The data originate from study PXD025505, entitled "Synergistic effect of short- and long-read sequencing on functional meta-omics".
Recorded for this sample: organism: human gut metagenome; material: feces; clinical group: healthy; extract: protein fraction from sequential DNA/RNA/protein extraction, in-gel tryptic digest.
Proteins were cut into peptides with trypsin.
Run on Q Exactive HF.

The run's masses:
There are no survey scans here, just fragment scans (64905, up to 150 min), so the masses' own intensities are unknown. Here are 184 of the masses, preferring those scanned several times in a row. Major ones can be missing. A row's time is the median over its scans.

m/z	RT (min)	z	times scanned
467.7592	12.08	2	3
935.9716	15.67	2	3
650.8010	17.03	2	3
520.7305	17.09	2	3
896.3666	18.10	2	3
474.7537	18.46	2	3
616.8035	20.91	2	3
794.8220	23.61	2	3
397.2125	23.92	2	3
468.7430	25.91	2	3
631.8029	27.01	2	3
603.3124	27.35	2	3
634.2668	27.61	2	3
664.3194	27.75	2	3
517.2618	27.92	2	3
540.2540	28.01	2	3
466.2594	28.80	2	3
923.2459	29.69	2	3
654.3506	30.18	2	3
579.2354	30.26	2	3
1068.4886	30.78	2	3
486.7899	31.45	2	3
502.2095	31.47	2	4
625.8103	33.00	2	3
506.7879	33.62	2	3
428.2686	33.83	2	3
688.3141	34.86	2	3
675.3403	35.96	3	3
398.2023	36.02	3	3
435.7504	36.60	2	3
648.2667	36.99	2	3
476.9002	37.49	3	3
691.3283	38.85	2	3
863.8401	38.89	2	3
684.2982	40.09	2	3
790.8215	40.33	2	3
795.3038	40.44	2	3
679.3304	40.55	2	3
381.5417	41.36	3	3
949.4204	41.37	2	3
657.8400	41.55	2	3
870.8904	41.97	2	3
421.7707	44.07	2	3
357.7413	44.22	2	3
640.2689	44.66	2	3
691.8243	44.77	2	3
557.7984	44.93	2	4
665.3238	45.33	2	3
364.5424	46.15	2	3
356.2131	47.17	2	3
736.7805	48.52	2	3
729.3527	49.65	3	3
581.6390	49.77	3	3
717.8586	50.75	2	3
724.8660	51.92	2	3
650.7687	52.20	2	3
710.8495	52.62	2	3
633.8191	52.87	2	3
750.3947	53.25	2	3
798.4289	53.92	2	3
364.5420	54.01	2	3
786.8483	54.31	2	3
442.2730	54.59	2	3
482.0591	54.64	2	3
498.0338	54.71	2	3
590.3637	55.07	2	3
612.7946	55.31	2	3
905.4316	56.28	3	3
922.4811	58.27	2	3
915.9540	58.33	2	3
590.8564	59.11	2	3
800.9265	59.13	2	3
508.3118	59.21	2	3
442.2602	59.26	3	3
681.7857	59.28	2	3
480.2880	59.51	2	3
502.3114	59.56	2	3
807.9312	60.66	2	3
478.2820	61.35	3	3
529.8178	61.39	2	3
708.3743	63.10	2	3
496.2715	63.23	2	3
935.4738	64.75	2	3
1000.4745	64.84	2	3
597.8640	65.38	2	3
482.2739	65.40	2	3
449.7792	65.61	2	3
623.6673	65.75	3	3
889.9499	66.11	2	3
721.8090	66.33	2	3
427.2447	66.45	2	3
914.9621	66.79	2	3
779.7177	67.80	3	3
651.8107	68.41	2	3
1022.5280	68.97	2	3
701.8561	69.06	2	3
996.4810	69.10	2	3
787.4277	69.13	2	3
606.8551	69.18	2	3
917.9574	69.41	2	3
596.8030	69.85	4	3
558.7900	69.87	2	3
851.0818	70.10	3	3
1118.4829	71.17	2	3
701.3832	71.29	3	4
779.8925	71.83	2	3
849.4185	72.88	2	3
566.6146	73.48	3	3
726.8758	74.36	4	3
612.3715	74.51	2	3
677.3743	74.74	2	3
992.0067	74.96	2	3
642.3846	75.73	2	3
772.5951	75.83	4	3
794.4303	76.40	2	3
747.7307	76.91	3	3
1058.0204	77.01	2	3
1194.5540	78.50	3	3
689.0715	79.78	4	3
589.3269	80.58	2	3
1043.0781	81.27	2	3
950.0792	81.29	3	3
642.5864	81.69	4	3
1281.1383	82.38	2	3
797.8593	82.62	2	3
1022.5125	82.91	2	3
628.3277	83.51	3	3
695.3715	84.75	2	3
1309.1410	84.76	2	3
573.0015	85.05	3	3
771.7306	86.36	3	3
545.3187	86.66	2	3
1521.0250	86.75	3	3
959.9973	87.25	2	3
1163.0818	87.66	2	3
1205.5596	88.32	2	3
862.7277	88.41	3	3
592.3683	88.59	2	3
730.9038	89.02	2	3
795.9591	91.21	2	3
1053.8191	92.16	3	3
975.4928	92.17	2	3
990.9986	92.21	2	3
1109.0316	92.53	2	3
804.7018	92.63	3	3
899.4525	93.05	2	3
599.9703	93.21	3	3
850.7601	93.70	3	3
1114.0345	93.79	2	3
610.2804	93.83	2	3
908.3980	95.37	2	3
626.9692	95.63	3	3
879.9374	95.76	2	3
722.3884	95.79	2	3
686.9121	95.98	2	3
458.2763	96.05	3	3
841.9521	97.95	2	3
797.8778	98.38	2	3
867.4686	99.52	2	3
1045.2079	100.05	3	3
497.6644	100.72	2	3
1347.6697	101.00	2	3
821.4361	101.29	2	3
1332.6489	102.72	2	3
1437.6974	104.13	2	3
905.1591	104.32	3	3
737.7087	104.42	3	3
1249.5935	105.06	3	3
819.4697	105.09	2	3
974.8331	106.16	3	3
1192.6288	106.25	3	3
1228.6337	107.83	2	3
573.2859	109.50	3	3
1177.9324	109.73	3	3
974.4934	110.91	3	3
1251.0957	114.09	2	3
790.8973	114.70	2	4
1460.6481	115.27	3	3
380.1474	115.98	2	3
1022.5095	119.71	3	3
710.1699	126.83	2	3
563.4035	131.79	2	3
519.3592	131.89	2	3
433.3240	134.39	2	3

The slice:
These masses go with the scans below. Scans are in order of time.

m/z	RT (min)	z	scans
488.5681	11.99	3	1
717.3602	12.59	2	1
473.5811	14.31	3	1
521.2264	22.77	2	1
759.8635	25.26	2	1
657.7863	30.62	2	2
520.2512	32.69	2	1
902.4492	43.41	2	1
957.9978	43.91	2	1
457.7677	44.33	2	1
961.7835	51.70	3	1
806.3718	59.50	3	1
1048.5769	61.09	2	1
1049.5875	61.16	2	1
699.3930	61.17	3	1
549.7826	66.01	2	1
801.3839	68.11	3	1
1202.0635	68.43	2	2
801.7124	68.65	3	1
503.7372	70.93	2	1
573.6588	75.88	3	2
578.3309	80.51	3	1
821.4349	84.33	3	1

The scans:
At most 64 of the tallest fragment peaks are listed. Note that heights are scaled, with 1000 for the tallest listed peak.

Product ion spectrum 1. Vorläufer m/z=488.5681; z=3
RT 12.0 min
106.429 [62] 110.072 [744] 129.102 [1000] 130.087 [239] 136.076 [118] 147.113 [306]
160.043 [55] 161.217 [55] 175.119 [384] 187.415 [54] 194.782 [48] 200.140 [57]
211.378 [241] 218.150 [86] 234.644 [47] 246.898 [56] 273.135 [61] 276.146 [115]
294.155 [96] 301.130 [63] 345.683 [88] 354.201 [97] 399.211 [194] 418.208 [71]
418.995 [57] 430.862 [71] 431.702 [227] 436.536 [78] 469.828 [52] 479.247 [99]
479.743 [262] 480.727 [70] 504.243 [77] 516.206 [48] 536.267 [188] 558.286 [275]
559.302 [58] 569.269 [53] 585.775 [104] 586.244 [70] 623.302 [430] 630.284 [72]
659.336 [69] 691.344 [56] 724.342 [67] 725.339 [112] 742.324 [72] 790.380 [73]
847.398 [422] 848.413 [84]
What each peak is: y1 at 175.12, y3 at 399.21, y4 at 536.27, y5 at 623.30, y9²⁺ at 504.24, y10²⁺ at 585.78, y11³⁺ at 436.54, b3 at 294.16, b7 at 742.32, b3-H2O at 276.15, a2 at 129.10, int. HY-CO at 273.14, int. HY at 301.13, imm H at 110.07, imm Y at 136.08
Hits:
1. GVHYGNNVSHSHR, 0.95

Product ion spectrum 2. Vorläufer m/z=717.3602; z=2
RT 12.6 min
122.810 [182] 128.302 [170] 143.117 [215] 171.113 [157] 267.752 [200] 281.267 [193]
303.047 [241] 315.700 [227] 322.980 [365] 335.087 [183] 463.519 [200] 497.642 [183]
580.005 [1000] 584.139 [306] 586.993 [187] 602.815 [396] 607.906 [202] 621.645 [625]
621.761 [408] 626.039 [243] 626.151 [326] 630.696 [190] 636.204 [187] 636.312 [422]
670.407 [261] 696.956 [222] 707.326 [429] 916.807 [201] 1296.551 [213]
What each peak is: y5 at 707.33, b2 at 171.11, a2 at 143.12
Hits:
1. AVGEIEKHHEER, 0.60
2. something unlisted, 0.40

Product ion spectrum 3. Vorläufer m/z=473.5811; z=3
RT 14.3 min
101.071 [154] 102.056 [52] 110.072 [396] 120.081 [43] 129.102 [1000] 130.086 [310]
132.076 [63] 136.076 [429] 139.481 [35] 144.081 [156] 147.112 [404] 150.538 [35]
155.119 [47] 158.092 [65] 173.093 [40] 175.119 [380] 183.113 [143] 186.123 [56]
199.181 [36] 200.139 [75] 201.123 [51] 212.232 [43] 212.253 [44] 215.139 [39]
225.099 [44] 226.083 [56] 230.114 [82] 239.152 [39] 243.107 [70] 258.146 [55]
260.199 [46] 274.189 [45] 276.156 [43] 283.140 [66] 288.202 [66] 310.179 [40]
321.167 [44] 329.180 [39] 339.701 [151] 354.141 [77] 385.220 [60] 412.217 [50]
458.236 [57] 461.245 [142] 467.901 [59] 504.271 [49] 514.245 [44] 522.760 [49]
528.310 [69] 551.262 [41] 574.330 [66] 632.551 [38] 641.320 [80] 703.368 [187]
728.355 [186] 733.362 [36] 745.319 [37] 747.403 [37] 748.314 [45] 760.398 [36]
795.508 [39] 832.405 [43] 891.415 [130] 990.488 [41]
What each peak is: y1 at 175.12, y2 at 288.20, y8²⁺ at 458.24, b4 at 504.27, b5 at 641.32, b5²⁺ at 321.17, b6 at 728.36, b9²⁺ at 522.76, y1-NH3 at 158.09, y7-H2O at 760.40, b9-NH3²⁺ at 514.25, p-NH3³⁺ at 467.90, imm H at 110.07
Hits:
1. MKMLHSTNTSIR, 0.55
2. something unlisted, 0.45

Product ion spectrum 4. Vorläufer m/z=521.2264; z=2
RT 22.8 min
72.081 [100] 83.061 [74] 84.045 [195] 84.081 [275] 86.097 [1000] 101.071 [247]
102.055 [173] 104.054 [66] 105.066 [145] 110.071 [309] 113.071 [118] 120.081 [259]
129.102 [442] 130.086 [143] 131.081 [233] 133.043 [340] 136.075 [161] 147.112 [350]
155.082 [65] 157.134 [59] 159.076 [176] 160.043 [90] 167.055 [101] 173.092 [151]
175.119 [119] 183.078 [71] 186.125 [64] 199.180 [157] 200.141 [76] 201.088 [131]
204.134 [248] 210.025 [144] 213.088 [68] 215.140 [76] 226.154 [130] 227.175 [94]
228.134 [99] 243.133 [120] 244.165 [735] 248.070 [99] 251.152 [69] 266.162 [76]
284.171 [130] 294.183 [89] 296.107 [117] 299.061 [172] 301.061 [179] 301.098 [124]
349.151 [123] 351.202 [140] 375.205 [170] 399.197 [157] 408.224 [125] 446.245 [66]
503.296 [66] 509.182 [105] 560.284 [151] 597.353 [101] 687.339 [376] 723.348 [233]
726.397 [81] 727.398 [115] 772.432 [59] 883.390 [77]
What each peak is: y1 at 147.11, y2 at 244.17, y3 at 375.21, y4 at 446.25, y5 at 560.28, y6 at 723.35, b2 at 159.08, y1-H2O at 129.10, y1-NH3 at 130.09, y2-H2O at 226.15, b3-H2O at 301.10, a2 at 131.08, int. YNA at 349.15, int. C[Carbamidomethyl]YNA at 509.18, imm K-NH3 at 84.08, imm M at 104.05, imm C(cam) at 133.04, imm Y at 136.08
Hits:
1. ASC[Carbamidomethyl]YNAMPK, 0.99

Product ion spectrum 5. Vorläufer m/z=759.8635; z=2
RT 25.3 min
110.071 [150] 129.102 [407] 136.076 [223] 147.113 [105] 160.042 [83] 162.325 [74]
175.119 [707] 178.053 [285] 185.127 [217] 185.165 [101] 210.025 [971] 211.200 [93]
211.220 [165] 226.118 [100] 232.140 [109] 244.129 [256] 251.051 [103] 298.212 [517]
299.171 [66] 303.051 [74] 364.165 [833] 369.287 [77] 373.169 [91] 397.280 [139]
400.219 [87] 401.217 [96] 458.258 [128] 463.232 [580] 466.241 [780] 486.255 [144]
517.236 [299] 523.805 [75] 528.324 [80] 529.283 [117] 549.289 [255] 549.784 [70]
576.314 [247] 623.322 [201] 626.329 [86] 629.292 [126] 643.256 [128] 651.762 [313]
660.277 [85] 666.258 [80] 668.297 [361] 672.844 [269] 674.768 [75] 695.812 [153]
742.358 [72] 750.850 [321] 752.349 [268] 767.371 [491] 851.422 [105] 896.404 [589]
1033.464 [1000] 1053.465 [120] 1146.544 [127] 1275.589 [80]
What each peak is: y1 at 175.12, y4 at 466.24, y6 at 668.30, y7 at 767.37, y8 at 896.40, y9 at 1033.46, y9²⁺ at 517.24, y10 at 1146.54, y11 at 1275.59, y12²⁺ at 695.81, b2 at 244.13, b3 at 373.17, b4 at 486.26, b5 at 623.32, b6 at 752.35, b7 at 851.42, b9 at 1053.47, y11-H2O²⁺ at 629.29, b2-H2O at 226.12, a4 at 458.26, p-H2O²⁺ at 750.85, imm H at 110.07, imm Y at 136.08
Hits:
1. KDEIHEVSDGYAR, 0.99

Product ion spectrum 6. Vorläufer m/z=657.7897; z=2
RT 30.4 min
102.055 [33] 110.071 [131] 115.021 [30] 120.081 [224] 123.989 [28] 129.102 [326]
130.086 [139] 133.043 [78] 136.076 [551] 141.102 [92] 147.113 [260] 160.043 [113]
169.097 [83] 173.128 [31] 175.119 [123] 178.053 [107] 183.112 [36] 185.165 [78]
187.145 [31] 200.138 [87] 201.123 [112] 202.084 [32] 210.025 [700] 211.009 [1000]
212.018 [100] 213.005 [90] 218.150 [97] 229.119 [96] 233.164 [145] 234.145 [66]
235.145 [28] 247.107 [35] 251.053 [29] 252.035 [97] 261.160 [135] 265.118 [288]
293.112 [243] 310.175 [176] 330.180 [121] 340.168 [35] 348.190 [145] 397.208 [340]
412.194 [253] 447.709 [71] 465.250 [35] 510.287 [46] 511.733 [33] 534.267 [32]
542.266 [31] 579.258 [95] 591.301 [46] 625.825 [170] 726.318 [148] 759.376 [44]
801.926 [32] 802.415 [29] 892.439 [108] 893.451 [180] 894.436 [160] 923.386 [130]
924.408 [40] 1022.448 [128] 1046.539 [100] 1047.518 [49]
What each peak is: y1 at 147.11, y2 at 234.15, y3 at 397.21, y4 at 534.27, y7 at 923.39, y8²⁺ at 511.73, b2 at 293.11, y1-H2O at 129.10, y1-NH3 at 130.09, a2 at 265.12, imm E at 102.06, imm H at 110.07, imm Y at 136.08
Hits:
1. YEVEMEHYSK, 0.85
2. something unlisted, 0.15

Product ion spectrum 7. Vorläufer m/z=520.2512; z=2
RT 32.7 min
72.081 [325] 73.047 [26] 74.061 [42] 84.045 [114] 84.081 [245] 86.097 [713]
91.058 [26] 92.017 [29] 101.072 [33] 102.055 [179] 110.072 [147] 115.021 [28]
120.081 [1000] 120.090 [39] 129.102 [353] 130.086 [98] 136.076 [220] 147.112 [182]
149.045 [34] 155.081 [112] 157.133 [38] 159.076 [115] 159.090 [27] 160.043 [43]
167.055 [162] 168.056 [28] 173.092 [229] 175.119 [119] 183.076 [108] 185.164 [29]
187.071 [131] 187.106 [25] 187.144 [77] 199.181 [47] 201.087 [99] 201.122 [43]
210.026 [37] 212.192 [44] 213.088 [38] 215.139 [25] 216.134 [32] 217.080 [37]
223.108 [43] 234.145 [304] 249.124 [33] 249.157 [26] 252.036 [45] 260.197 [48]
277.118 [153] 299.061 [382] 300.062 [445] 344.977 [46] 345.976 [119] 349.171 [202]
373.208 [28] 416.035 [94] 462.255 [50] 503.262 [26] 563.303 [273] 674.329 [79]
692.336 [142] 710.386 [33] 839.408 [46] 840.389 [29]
What each peak is: y1 at 147.11, y2 at 234.15, y3 at 349.17, y4 at 462.26, y5 at 563.30, y6 at 692.34, y7 at 839.41, b2 at 201.09, y1-H2O at 129.10, y1-NH3 at 130.09, y2-H2O at 216.13, y6-H2O at 674.33, b2-H2O at 183.08, a1 at 102.06, a2 at 173.09, int. TI-CO at 187.14, int. TI at 215.14, int. FE-CO at 249.12, int. FE at 277.12, imm T at 74.06, imm E-H2O at 84.05, imm K-NH3 at 84.08, imm L/I at 86.10, imm F at 120.08
Hits:
1. EAFETIDSK, 0.99

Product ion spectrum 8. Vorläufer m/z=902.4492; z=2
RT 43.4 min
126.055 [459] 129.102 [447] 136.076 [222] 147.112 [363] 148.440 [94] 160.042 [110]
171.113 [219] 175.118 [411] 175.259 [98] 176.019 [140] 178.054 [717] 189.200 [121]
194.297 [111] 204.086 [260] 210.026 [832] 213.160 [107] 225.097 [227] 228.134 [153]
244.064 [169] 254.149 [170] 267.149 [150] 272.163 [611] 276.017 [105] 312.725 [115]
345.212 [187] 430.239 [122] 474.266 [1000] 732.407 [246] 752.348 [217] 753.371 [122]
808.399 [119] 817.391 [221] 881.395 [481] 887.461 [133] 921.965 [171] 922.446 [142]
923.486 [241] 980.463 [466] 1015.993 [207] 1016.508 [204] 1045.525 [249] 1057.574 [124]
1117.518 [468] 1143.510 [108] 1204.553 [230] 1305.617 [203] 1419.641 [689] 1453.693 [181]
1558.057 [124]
What each peak is: y1 at 175.12, y4 at 474.27, y6 at 752.35, y7 at 881.40, y8 at 980.46, y9 at 1117.52, y10 at 1204.55, y11 at 1305.62, y12 at 1419.64, y14²⁺ at 817.39, b2 at 171.11, b3 at 272.16, b9 at 923.49, y14-H2O²⁺ at 808.40, b3-H2O at 254.15, int. SH at 225.10, int. IN at 228.13, imm Y at 136.08
Hits:
1. GITINTSHVEYDTPTR, 0.99

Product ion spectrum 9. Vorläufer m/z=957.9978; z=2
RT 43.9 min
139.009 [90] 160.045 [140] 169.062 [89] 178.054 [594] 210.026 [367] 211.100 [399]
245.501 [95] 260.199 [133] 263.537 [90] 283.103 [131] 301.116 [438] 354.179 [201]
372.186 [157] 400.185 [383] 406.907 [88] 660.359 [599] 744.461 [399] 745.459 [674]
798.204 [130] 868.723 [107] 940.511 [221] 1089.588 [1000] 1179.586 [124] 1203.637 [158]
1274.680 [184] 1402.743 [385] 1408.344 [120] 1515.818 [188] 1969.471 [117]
What each peak is: y2 at 260.20, y6 at 660.36, y10 at 1089.59, y11 at 1203.64, y12 at 1274.68, y13 at 1402.74, y14 at 1515.82, b3 at 301.12, b4 at 400.19, b2-H2O at 169.06, b3-H2O at 283.10
Hits:
1. EGNVIQANPGFKPSSEIK, 0.90

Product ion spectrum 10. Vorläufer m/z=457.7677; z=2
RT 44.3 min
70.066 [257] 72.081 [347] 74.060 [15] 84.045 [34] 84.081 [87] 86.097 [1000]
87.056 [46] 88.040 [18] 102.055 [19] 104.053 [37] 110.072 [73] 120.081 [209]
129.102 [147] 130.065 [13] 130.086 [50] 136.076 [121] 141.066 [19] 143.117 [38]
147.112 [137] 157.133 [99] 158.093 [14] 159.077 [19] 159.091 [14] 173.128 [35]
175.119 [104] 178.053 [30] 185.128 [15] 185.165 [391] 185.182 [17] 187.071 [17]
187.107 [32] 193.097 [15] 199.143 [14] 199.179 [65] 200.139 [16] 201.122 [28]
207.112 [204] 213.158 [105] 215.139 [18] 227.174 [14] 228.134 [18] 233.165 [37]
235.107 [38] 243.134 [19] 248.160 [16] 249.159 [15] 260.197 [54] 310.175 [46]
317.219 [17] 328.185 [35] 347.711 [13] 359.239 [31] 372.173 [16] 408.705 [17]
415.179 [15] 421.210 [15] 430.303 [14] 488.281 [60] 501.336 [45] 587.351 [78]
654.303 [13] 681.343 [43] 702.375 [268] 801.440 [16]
What each peak is: none
Hits: no confident match

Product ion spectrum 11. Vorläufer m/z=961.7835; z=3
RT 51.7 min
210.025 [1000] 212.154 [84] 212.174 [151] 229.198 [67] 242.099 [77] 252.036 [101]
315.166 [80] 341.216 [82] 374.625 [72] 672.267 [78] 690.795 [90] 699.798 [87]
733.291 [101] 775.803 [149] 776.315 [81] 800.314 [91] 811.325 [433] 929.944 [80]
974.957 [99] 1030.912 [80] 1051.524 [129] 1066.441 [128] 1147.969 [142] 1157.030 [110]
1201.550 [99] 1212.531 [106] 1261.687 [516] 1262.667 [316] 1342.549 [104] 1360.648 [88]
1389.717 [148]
What each peak is: y10 at 1051.52, y12 at 1261.69, y14 at 1389.72, y18²⁺ at 929.94, y23²⁺ at 1212.53, b3 at 315.17, b15²⁺ at 775.80, b16²⁺ at 811.33, b21²⁺ at 1030.91, b22²⁺ at 1066.44, b23²⁺ at 1147.97
Hits:
1. KADGSSYEADC[Carbamidomethyl]ATHGAPLGGDAYINTIK via the M+1 peak, 0.90

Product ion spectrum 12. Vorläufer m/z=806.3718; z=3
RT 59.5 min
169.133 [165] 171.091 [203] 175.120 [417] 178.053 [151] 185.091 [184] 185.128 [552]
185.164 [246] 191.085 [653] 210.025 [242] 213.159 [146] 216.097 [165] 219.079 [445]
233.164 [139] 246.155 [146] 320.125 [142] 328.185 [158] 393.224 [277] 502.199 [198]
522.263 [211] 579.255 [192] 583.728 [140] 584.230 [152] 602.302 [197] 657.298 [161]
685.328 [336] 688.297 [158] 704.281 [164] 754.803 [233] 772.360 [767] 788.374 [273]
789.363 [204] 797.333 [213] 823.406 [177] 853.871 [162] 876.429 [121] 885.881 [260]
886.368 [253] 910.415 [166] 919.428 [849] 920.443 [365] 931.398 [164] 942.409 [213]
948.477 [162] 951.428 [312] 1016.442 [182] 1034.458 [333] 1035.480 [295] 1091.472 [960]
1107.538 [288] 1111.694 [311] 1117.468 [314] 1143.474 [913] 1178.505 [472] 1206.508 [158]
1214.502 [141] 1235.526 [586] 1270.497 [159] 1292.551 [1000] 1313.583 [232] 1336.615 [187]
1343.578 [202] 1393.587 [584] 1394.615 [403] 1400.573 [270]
What each peak is: y1 at 175.12, y5 at 579.26, y7 at 797.33, y11 at 1270.50, y12²⁺ at 704.28, y13²⁺ at 754.80, y15²⁺ at 885.88, y16²⁺ at 942.41, b2 at 185.13, y11-CH4SO at 1206.51, y15-CH4SO²⁺ at 853.87, y16-CH4SO²⁺ at 910.42
Hits:
1. LATTFIYVTHDQTEAM[Oxidation]TMGDR, 0.90
Looks chimeric with: SMTGGSGDFSYEFAR, charge 2, m/z 806.34; its peaks: b2 at 219.08, y2 at 246.16, b3 at 320.13, y3 at 393.22, y4 at 522.26, y5 at 685.33, y6 at 772.36, y7 at 919.43, y8 at 1034.46, y9 at 1091.47, y10 at 1178.51, y11 at 1235.53, y12 at 1292.55

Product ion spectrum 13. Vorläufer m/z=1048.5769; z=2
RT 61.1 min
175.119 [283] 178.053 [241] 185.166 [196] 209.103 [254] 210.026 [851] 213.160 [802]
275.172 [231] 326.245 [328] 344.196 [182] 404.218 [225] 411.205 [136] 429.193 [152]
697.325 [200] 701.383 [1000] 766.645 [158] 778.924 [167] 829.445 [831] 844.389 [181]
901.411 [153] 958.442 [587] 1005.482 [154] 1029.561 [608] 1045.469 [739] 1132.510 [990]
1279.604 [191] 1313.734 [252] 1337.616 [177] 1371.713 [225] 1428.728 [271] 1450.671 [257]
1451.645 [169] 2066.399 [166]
What each peak is: y3 at 275.17, y4 at 404.22, y7 at 701.38, y9 at 829.45, y11 at 1029.56, y15 at 1428.73, y16²⁺ at 778.92, b2 at 213.16, b3 at 326.25, a2 at 185.17
Hits:
1. VLLVDKDGNITVGAPTVEGAK, 0.90

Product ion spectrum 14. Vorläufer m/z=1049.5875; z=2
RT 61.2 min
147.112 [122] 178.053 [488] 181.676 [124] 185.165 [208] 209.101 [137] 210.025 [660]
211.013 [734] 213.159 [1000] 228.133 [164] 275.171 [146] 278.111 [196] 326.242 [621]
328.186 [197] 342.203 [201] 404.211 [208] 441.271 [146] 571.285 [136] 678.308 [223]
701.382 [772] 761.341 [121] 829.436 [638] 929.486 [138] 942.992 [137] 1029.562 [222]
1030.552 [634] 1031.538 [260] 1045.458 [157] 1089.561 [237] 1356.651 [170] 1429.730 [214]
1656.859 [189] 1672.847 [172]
What each peak is: y1 at 147.11, y3 at 275.17, y4 at 404.21, y7 at 701.38, y9 at 829.44, y11 at 1029.56, y17 at 1672.85, y19²⁺ at 942.99, b2 at 213.16, b3 at 326.24, a2 at 185.17, int. VGA at 228.13, int. LVD at 328.19, int. LLVD at 441.27
Hits:
1. VLLVDKDGN[Deamidated]ITVGAPTVEGAK via the M+1 peak, 0.50
2. VLLVDKDGNITVGAPTVEGAK via the M+2 peak, 0.40

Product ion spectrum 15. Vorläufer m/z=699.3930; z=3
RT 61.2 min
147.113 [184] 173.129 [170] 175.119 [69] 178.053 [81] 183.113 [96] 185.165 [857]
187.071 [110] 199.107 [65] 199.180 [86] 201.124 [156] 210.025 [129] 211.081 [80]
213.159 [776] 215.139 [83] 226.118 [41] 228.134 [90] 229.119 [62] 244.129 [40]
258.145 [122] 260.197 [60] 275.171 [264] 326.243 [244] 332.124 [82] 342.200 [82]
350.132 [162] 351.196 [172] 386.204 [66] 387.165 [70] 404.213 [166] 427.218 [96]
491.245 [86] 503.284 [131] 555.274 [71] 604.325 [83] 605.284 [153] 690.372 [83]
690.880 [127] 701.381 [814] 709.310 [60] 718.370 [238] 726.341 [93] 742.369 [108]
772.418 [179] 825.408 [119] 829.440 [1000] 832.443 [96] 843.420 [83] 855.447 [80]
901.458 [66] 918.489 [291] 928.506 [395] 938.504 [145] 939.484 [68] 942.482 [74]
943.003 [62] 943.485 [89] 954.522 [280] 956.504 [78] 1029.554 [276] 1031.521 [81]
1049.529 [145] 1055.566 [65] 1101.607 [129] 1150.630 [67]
The same neutral mass as scan 13, at another charge and at about the same time. The peaks in common include scan 13's b2, b3, y3, y4, y7, y9 and y11.
What each peak is: y1 at 147.11, y3 at 275.17, y4 at 404.21, y5 at 503.28, y6 at 604.33, y7 at 701.38, y7²⁺ at 351.20, y8 at 772.42, y9 at 829.44, y10 at 928.51, y11 at 1029.55, b2 at 213.16, b3 at 326.24, b9 at 954.52, y2-NH3 at 201.12, y3-NH3 at 258.15, y4-H2O at 386.20, a2 at 185.17, int. EG at 187.07, int. PT at 199.11, int. IT at 215.14, int. GAP at 226.12, int. NI at 228.13, int. VE at 229.12, int. DK at 244.13, int. PTVE at 427.22, int. PTVEGA at 555.27
Hits:
1. VLLVDKDGNITVGAPTVEGAK, 0.99

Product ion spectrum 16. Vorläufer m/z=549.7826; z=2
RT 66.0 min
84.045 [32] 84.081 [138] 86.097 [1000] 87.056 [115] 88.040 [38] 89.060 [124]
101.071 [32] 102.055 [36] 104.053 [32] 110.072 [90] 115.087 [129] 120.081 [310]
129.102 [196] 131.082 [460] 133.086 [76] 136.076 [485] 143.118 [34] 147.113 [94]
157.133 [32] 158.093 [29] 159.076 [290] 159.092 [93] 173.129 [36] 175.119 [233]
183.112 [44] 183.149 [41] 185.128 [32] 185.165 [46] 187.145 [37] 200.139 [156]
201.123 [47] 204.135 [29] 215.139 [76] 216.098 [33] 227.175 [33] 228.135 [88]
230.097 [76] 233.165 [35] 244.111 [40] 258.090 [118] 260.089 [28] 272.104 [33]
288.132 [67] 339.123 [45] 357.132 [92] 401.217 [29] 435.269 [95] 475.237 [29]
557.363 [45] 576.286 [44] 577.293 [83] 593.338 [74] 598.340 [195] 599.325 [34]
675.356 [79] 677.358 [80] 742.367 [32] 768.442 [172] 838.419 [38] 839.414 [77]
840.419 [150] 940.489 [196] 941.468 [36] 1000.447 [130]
What each peak is: y1 at 175.12, y3 at 435.27, y4 at 598.34, y6 at 768.44, y8 at 940.49, b2 at 159.08, b3 at 216.10, y1-NH3 at 158.09, a2 at 131.08, imm L/I at 86.10, imm D at 88.04, imm F at 120.08, imm Y at 136.08
Hits:
1. SAGDGLYFLR, 0.99

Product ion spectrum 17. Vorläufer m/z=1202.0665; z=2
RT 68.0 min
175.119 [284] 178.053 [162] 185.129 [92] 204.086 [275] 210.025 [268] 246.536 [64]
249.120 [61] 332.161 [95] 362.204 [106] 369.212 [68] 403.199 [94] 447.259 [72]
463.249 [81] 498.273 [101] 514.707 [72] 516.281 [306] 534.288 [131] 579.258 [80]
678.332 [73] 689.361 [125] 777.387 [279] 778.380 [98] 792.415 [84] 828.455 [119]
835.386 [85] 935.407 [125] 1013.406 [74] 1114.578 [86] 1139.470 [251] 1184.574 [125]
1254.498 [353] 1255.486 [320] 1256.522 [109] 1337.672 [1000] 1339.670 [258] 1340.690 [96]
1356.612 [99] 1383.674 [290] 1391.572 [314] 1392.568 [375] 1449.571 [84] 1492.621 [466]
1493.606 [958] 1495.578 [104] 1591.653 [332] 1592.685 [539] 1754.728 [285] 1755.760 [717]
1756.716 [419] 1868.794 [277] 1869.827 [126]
What each peak is: y1 at 175.12, y5 at 579.26, y10 at 1139.47, y11 at 1254.50, y12 at 1391.57, y13 at 1492.62, y14 at 1591.65, y15 at 1754.73, b2 at 185.13, b5 at 534.29, b4-H2O at 369.21, b5-H2O at 516.28, b7-H2O at 792.42, int. TFI at 362.20, y12 iso1 at 1392.57
Hits:
1. LATTFIYVTHDQTEAMTMGDR via the M+2 peak, 0.99

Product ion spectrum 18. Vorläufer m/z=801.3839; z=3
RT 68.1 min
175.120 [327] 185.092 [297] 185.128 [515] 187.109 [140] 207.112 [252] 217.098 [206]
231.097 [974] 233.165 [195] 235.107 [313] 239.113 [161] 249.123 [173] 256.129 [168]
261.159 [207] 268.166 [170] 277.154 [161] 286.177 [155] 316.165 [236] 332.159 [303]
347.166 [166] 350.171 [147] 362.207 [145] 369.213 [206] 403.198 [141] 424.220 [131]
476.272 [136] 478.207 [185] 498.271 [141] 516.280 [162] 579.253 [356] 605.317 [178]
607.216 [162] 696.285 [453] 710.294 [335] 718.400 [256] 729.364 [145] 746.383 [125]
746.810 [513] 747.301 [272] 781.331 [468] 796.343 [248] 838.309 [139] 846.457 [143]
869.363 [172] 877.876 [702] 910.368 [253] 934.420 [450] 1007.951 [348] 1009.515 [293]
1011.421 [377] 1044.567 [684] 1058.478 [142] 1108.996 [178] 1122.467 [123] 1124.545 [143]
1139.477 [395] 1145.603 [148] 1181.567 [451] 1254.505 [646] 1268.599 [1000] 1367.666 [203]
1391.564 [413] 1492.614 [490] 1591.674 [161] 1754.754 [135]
What each peak is: y1 at 175.12, y3 at 347.17, y4 at 478.21, y5 at 579.25, y6 at 710.29, y7 at 781.33, y8 at 910.37, y9 at 1011.42, y10 at 1139.48, y11 at 1254.51, y12 at 1391.56, y12²⁺ at 696.29, y13 at 1492.61, y13²⁺ at 746.81, y14 at 1591.67, y14²⁺ at 796.34, y15 at 1754.75, y15²⁺ at 877.88, y16²⁺ at 934.42, y17²⁺ at 1007.95, y18²⁺ at 1058.48, y19²⁺ at 1109.00, b2 at 185.13, b3 at 286.18, b13²⁺ at 746.38, y4-NH3²⁺ at 231.10, y15-NH3²⁺ at 869.36, b3-H2O at 268.17, b4-H2O at 369.21, b5-H2O at 516.28, int. FI-CO at 233.17, int. TH at 239.11, int. TF at 249.12, int. FI at 261.16, int. IY at 277.15, int. TTF-H2O at 332.16, int. TTF at 350.17, int. TFI at 362.21, int. FIY at 424.22
Hits:
1. LATTFIYVTHDQTEAMTMGDR via the M+1 peak, 0.99

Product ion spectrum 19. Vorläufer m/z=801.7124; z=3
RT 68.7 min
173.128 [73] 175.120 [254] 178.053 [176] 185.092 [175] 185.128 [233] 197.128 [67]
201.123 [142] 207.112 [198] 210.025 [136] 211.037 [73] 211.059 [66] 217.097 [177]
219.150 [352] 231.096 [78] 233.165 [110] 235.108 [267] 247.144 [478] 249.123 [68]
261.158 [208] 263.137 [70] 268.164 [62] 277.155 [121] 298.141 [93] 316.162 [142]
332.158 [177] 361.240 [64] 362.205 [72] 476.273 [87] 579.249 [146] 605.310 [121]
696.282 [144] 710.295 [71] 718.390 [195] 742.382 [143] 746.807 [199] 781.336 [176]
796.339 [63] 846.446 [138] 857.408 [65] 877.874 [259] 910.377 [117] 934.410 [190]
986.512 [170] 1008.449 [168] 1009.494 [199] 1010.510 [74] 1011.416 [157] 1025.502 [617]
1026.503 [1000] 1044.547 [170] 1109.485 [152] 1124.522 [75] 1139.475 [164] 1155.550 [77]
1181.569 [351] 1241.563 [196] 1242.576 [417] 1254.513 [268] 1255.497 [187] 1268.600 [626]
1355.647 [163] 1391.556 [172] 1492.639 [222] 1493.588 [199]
What each peak is: y1 at 175.12, y5 at 579.25, y6 at 710.30, y7 at 781.34, y8 at 910.38, y9 at 1011.42, y10 at 1139.48, y11 at 1254.51, y12 at 1391.56, y12²⁺ at 696.28, y13 at 1492.64, y13²⁺ at 746.81, y14²⁺ at 796.34, y15²⁺ at 877.87, y16²⁺ at 934.41, b2 at 185.13, y4-NH3²⁺ at 231.10, b3-H2O at 268.16, int. TFI at 362.21
Hits:
1. LATTFIYVTHDQTEAMTMGDR via the M+2 peak, 0.99

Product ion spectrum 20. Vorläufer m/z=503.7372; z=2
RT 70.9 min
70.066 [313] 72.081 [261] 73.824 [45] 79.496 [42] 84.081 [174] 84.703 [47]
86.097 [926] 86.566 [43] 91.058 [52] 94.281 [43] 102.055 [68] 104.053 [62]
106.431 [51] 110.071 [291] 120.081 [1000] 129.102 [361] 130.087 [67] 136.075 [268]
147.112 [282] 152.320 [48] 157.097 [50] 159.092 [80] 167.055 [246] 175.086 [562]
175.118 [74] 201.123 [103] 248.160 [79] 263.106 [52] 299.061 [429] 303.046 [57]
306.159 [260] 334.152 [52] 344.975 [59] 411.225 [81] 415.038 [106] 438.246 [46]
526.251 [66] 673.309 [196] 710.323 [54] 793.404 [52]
What each peak is: y1 at 147.11, y2 at 248.16, y3 at 411.23, y4 at 526.25, y5 at 673.31, b2 at 334.15, y1-H2O at 129.10, y1-NH3 at 130.09, a2 at 306.16, imm K-NH3 at 84.08, imm F at 120.08, imm Y at 136.08, imm W at 159.09
Hits:
1. FWFDYTK, 0.90

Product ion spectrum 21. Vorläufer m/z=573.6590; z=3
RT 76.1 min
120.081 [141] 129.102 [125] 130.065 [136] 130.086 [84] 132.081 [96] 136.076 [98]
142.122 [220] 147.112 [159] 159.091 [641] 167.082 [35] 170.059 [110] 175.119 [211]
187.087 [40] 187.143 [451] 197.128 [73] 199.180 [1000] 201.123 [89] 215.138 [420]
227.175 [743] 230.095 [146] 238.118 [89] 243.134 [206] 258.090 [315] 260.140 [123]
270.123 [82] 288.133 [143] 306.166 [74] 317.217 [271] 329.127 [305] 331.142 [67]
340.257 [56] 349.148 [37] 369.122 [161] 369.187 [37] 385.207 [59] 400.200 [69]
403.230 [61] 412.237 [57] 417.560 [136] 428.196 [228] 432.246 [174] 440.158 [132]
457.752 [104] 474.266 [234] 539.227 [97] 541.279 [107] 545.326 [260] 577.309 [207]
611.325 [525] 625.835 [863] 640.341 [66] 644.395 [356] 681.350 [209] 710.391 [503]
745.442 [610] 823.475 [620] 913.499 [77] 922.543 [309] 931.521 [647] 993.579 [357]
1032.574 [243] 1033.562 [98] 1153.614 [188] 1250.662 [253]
What each peak is: y1 at 175.12, y3 at 403.23, y4 at 474.27, y5 at 611.33, y5²⁺ at 306.17, y6 at 710.39, y7 at 823.48, y7²⁺ at 412.24, y8 at 922.54, y9 at 993.58, y10 at 1153.61, y10²⁺ at 577.31, y11 at 1250.66, y11²⁺ at 625.84, b2 at 227.18, b3 at 340.26, y12-H2O²⁺ at 681.35, a2 at 199.18, int. IE-CO at 215.14, int. PC[Carbamidomethyl]-CO at 230.10, int. IE at 243.13, int. PC[Carbamidomethyl] at 258.09, int. PC[Carbamidomethyl]A at 329.13, int. C[Carbamidomethyl]AV at 331.14, int. PC[Carbamidomethyl]AV at 428.20, int. PC[Carbamidomethyl]AVL at 541.28
Hits:
1. ILIEPC[Carbamidomethyl]AVLVHAVER, 0.99

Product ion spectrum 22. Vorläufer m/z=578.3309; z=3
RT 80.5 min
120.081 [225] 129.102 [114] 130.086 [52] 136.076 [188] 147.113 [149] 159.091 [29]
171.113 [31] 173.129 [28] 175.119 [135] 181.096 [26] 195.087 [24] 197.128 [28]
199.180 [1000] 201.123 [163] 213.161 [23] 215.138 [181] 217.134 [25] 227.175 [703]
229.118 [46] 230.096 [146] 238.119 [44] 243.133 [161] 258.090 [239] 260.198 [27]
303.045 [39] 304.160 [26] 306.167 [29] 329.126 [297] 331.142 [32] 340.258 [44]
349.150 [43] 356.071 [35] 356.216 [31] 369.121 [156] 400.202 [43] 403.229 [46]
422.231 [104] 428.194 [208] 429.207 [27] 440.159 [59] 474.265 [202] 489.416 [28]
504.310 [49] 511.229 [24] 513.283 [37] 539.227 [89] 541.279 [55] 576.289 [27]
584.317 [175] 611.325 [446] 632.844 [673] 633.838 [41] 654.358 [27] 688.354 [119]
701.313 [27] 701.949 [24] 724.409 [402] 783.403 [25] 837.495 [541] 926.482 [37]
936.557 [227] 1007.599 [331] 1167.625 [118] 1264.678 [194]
What each peak is: none
Hits: unidentified

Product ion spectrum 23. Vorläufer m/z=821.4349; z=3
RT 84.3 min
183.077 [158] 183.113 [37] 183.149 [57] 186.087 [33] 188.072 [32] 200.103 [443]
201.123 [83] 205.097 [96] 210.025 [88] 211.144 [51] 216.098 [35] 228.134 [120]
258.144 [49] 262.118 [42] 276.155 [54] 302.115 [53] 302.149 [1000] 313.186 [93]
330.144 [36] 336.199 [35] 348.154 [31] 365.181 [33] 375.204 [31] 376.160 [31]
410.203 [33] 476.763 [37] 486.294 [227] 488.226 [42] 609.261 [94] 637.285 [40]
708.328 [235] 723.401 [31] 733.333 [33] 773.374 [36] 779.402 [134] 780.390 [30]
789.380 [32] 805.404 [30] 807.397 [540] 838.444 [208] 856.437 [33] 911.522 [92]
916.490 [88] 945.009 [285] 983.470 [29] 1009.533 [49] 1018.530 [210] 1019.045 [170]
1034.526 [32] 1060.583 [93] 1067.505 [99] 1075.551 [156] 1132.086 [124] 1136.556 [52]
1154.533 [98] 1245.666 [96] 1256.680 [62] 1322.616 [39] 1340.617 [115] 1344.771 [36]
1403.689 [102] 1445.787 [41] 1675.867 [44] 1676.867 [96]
What each peak is: y2 at 276.16, y4 at 486.29, y10 at 1245.67, y11 at 1344.77, y12 at 1445.79, y12²⁺ at 723.40, y14 at 1675.87, y14²⁺ at 838.44, y16²⁺ at 916.49, y17²⁺ at 945.01, y18²⁺ at 1018.53, y19²⁺ at 1075.55, y20²⁺ at 1132.09, b2 at 200.10, b3 at 313.19, y2-H2O at 258.14, y13-NH3²⁺ at 779.40, y18-H2O²⁺ at 1009.53, b2-NH3 at 183.08, b4-NH3 at 410.20, int. FGG at 262.12, int. LNF at 375.20, int. NFGG at 376.16
Hits:
1. AQLNFGGVTETVVIRDEFPLEK, 0.99

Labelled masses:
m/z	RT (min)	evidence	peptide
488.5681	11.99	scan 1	GVHYGNNVSHSHR
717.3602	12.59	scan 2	AVGEIEKHHEER (uncertain)
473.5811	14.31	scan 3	MKMLHSTNTSIR (uncertain)
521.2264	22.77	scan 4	ASC[Carbamidomethyl]YNAMPK
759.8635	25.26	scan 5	KDEIHEVSDGYAR
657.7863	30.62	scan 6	YEVEMEHYSK
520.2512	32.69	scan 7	EAFETIDSK
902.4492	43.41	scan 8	GITINTSHVEYDTPTR
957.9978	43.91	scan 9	EGNVIQANPGFKPSSEIK
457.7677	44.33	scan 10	no label
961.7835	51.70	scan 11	KADGSSYEADC[Carbamidomethyl]ATHGAPLGGDAYINTIK via the M+1 peak
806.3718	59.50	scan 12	LATTFIYVTHDQTEAM[Oxidation]TMGDR
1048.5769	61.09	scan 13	VLLVDKDGNITVGAPTVEGAK
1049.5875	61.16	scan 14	VLLVDKDGN[Deamidated]ITVGAPTVEGAK via the M+1 peak (uncertain)
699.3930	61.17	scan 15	VLLVDKDGNITVGAPTVEGAK
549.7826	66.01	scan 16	SAGDGLYFLR
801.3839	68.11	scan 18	LATTFIYVTHDQTEAMTMGDR via the M+1 peak
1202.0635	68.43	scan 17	LATTFIYVTHDQTEAMTMGDR via the M+2 peak
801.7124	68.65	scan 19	LATTFIYVTHDQTEAMTMGDR via the M+2 peak
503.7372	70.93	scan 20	FWFDYTK
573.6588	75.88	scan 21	ILIEPC[Carbamidomethyl]AVLVHAVER
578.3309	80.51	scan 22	no label
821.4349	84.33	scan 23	AQLNFGGVTETVVIRDEFPLEK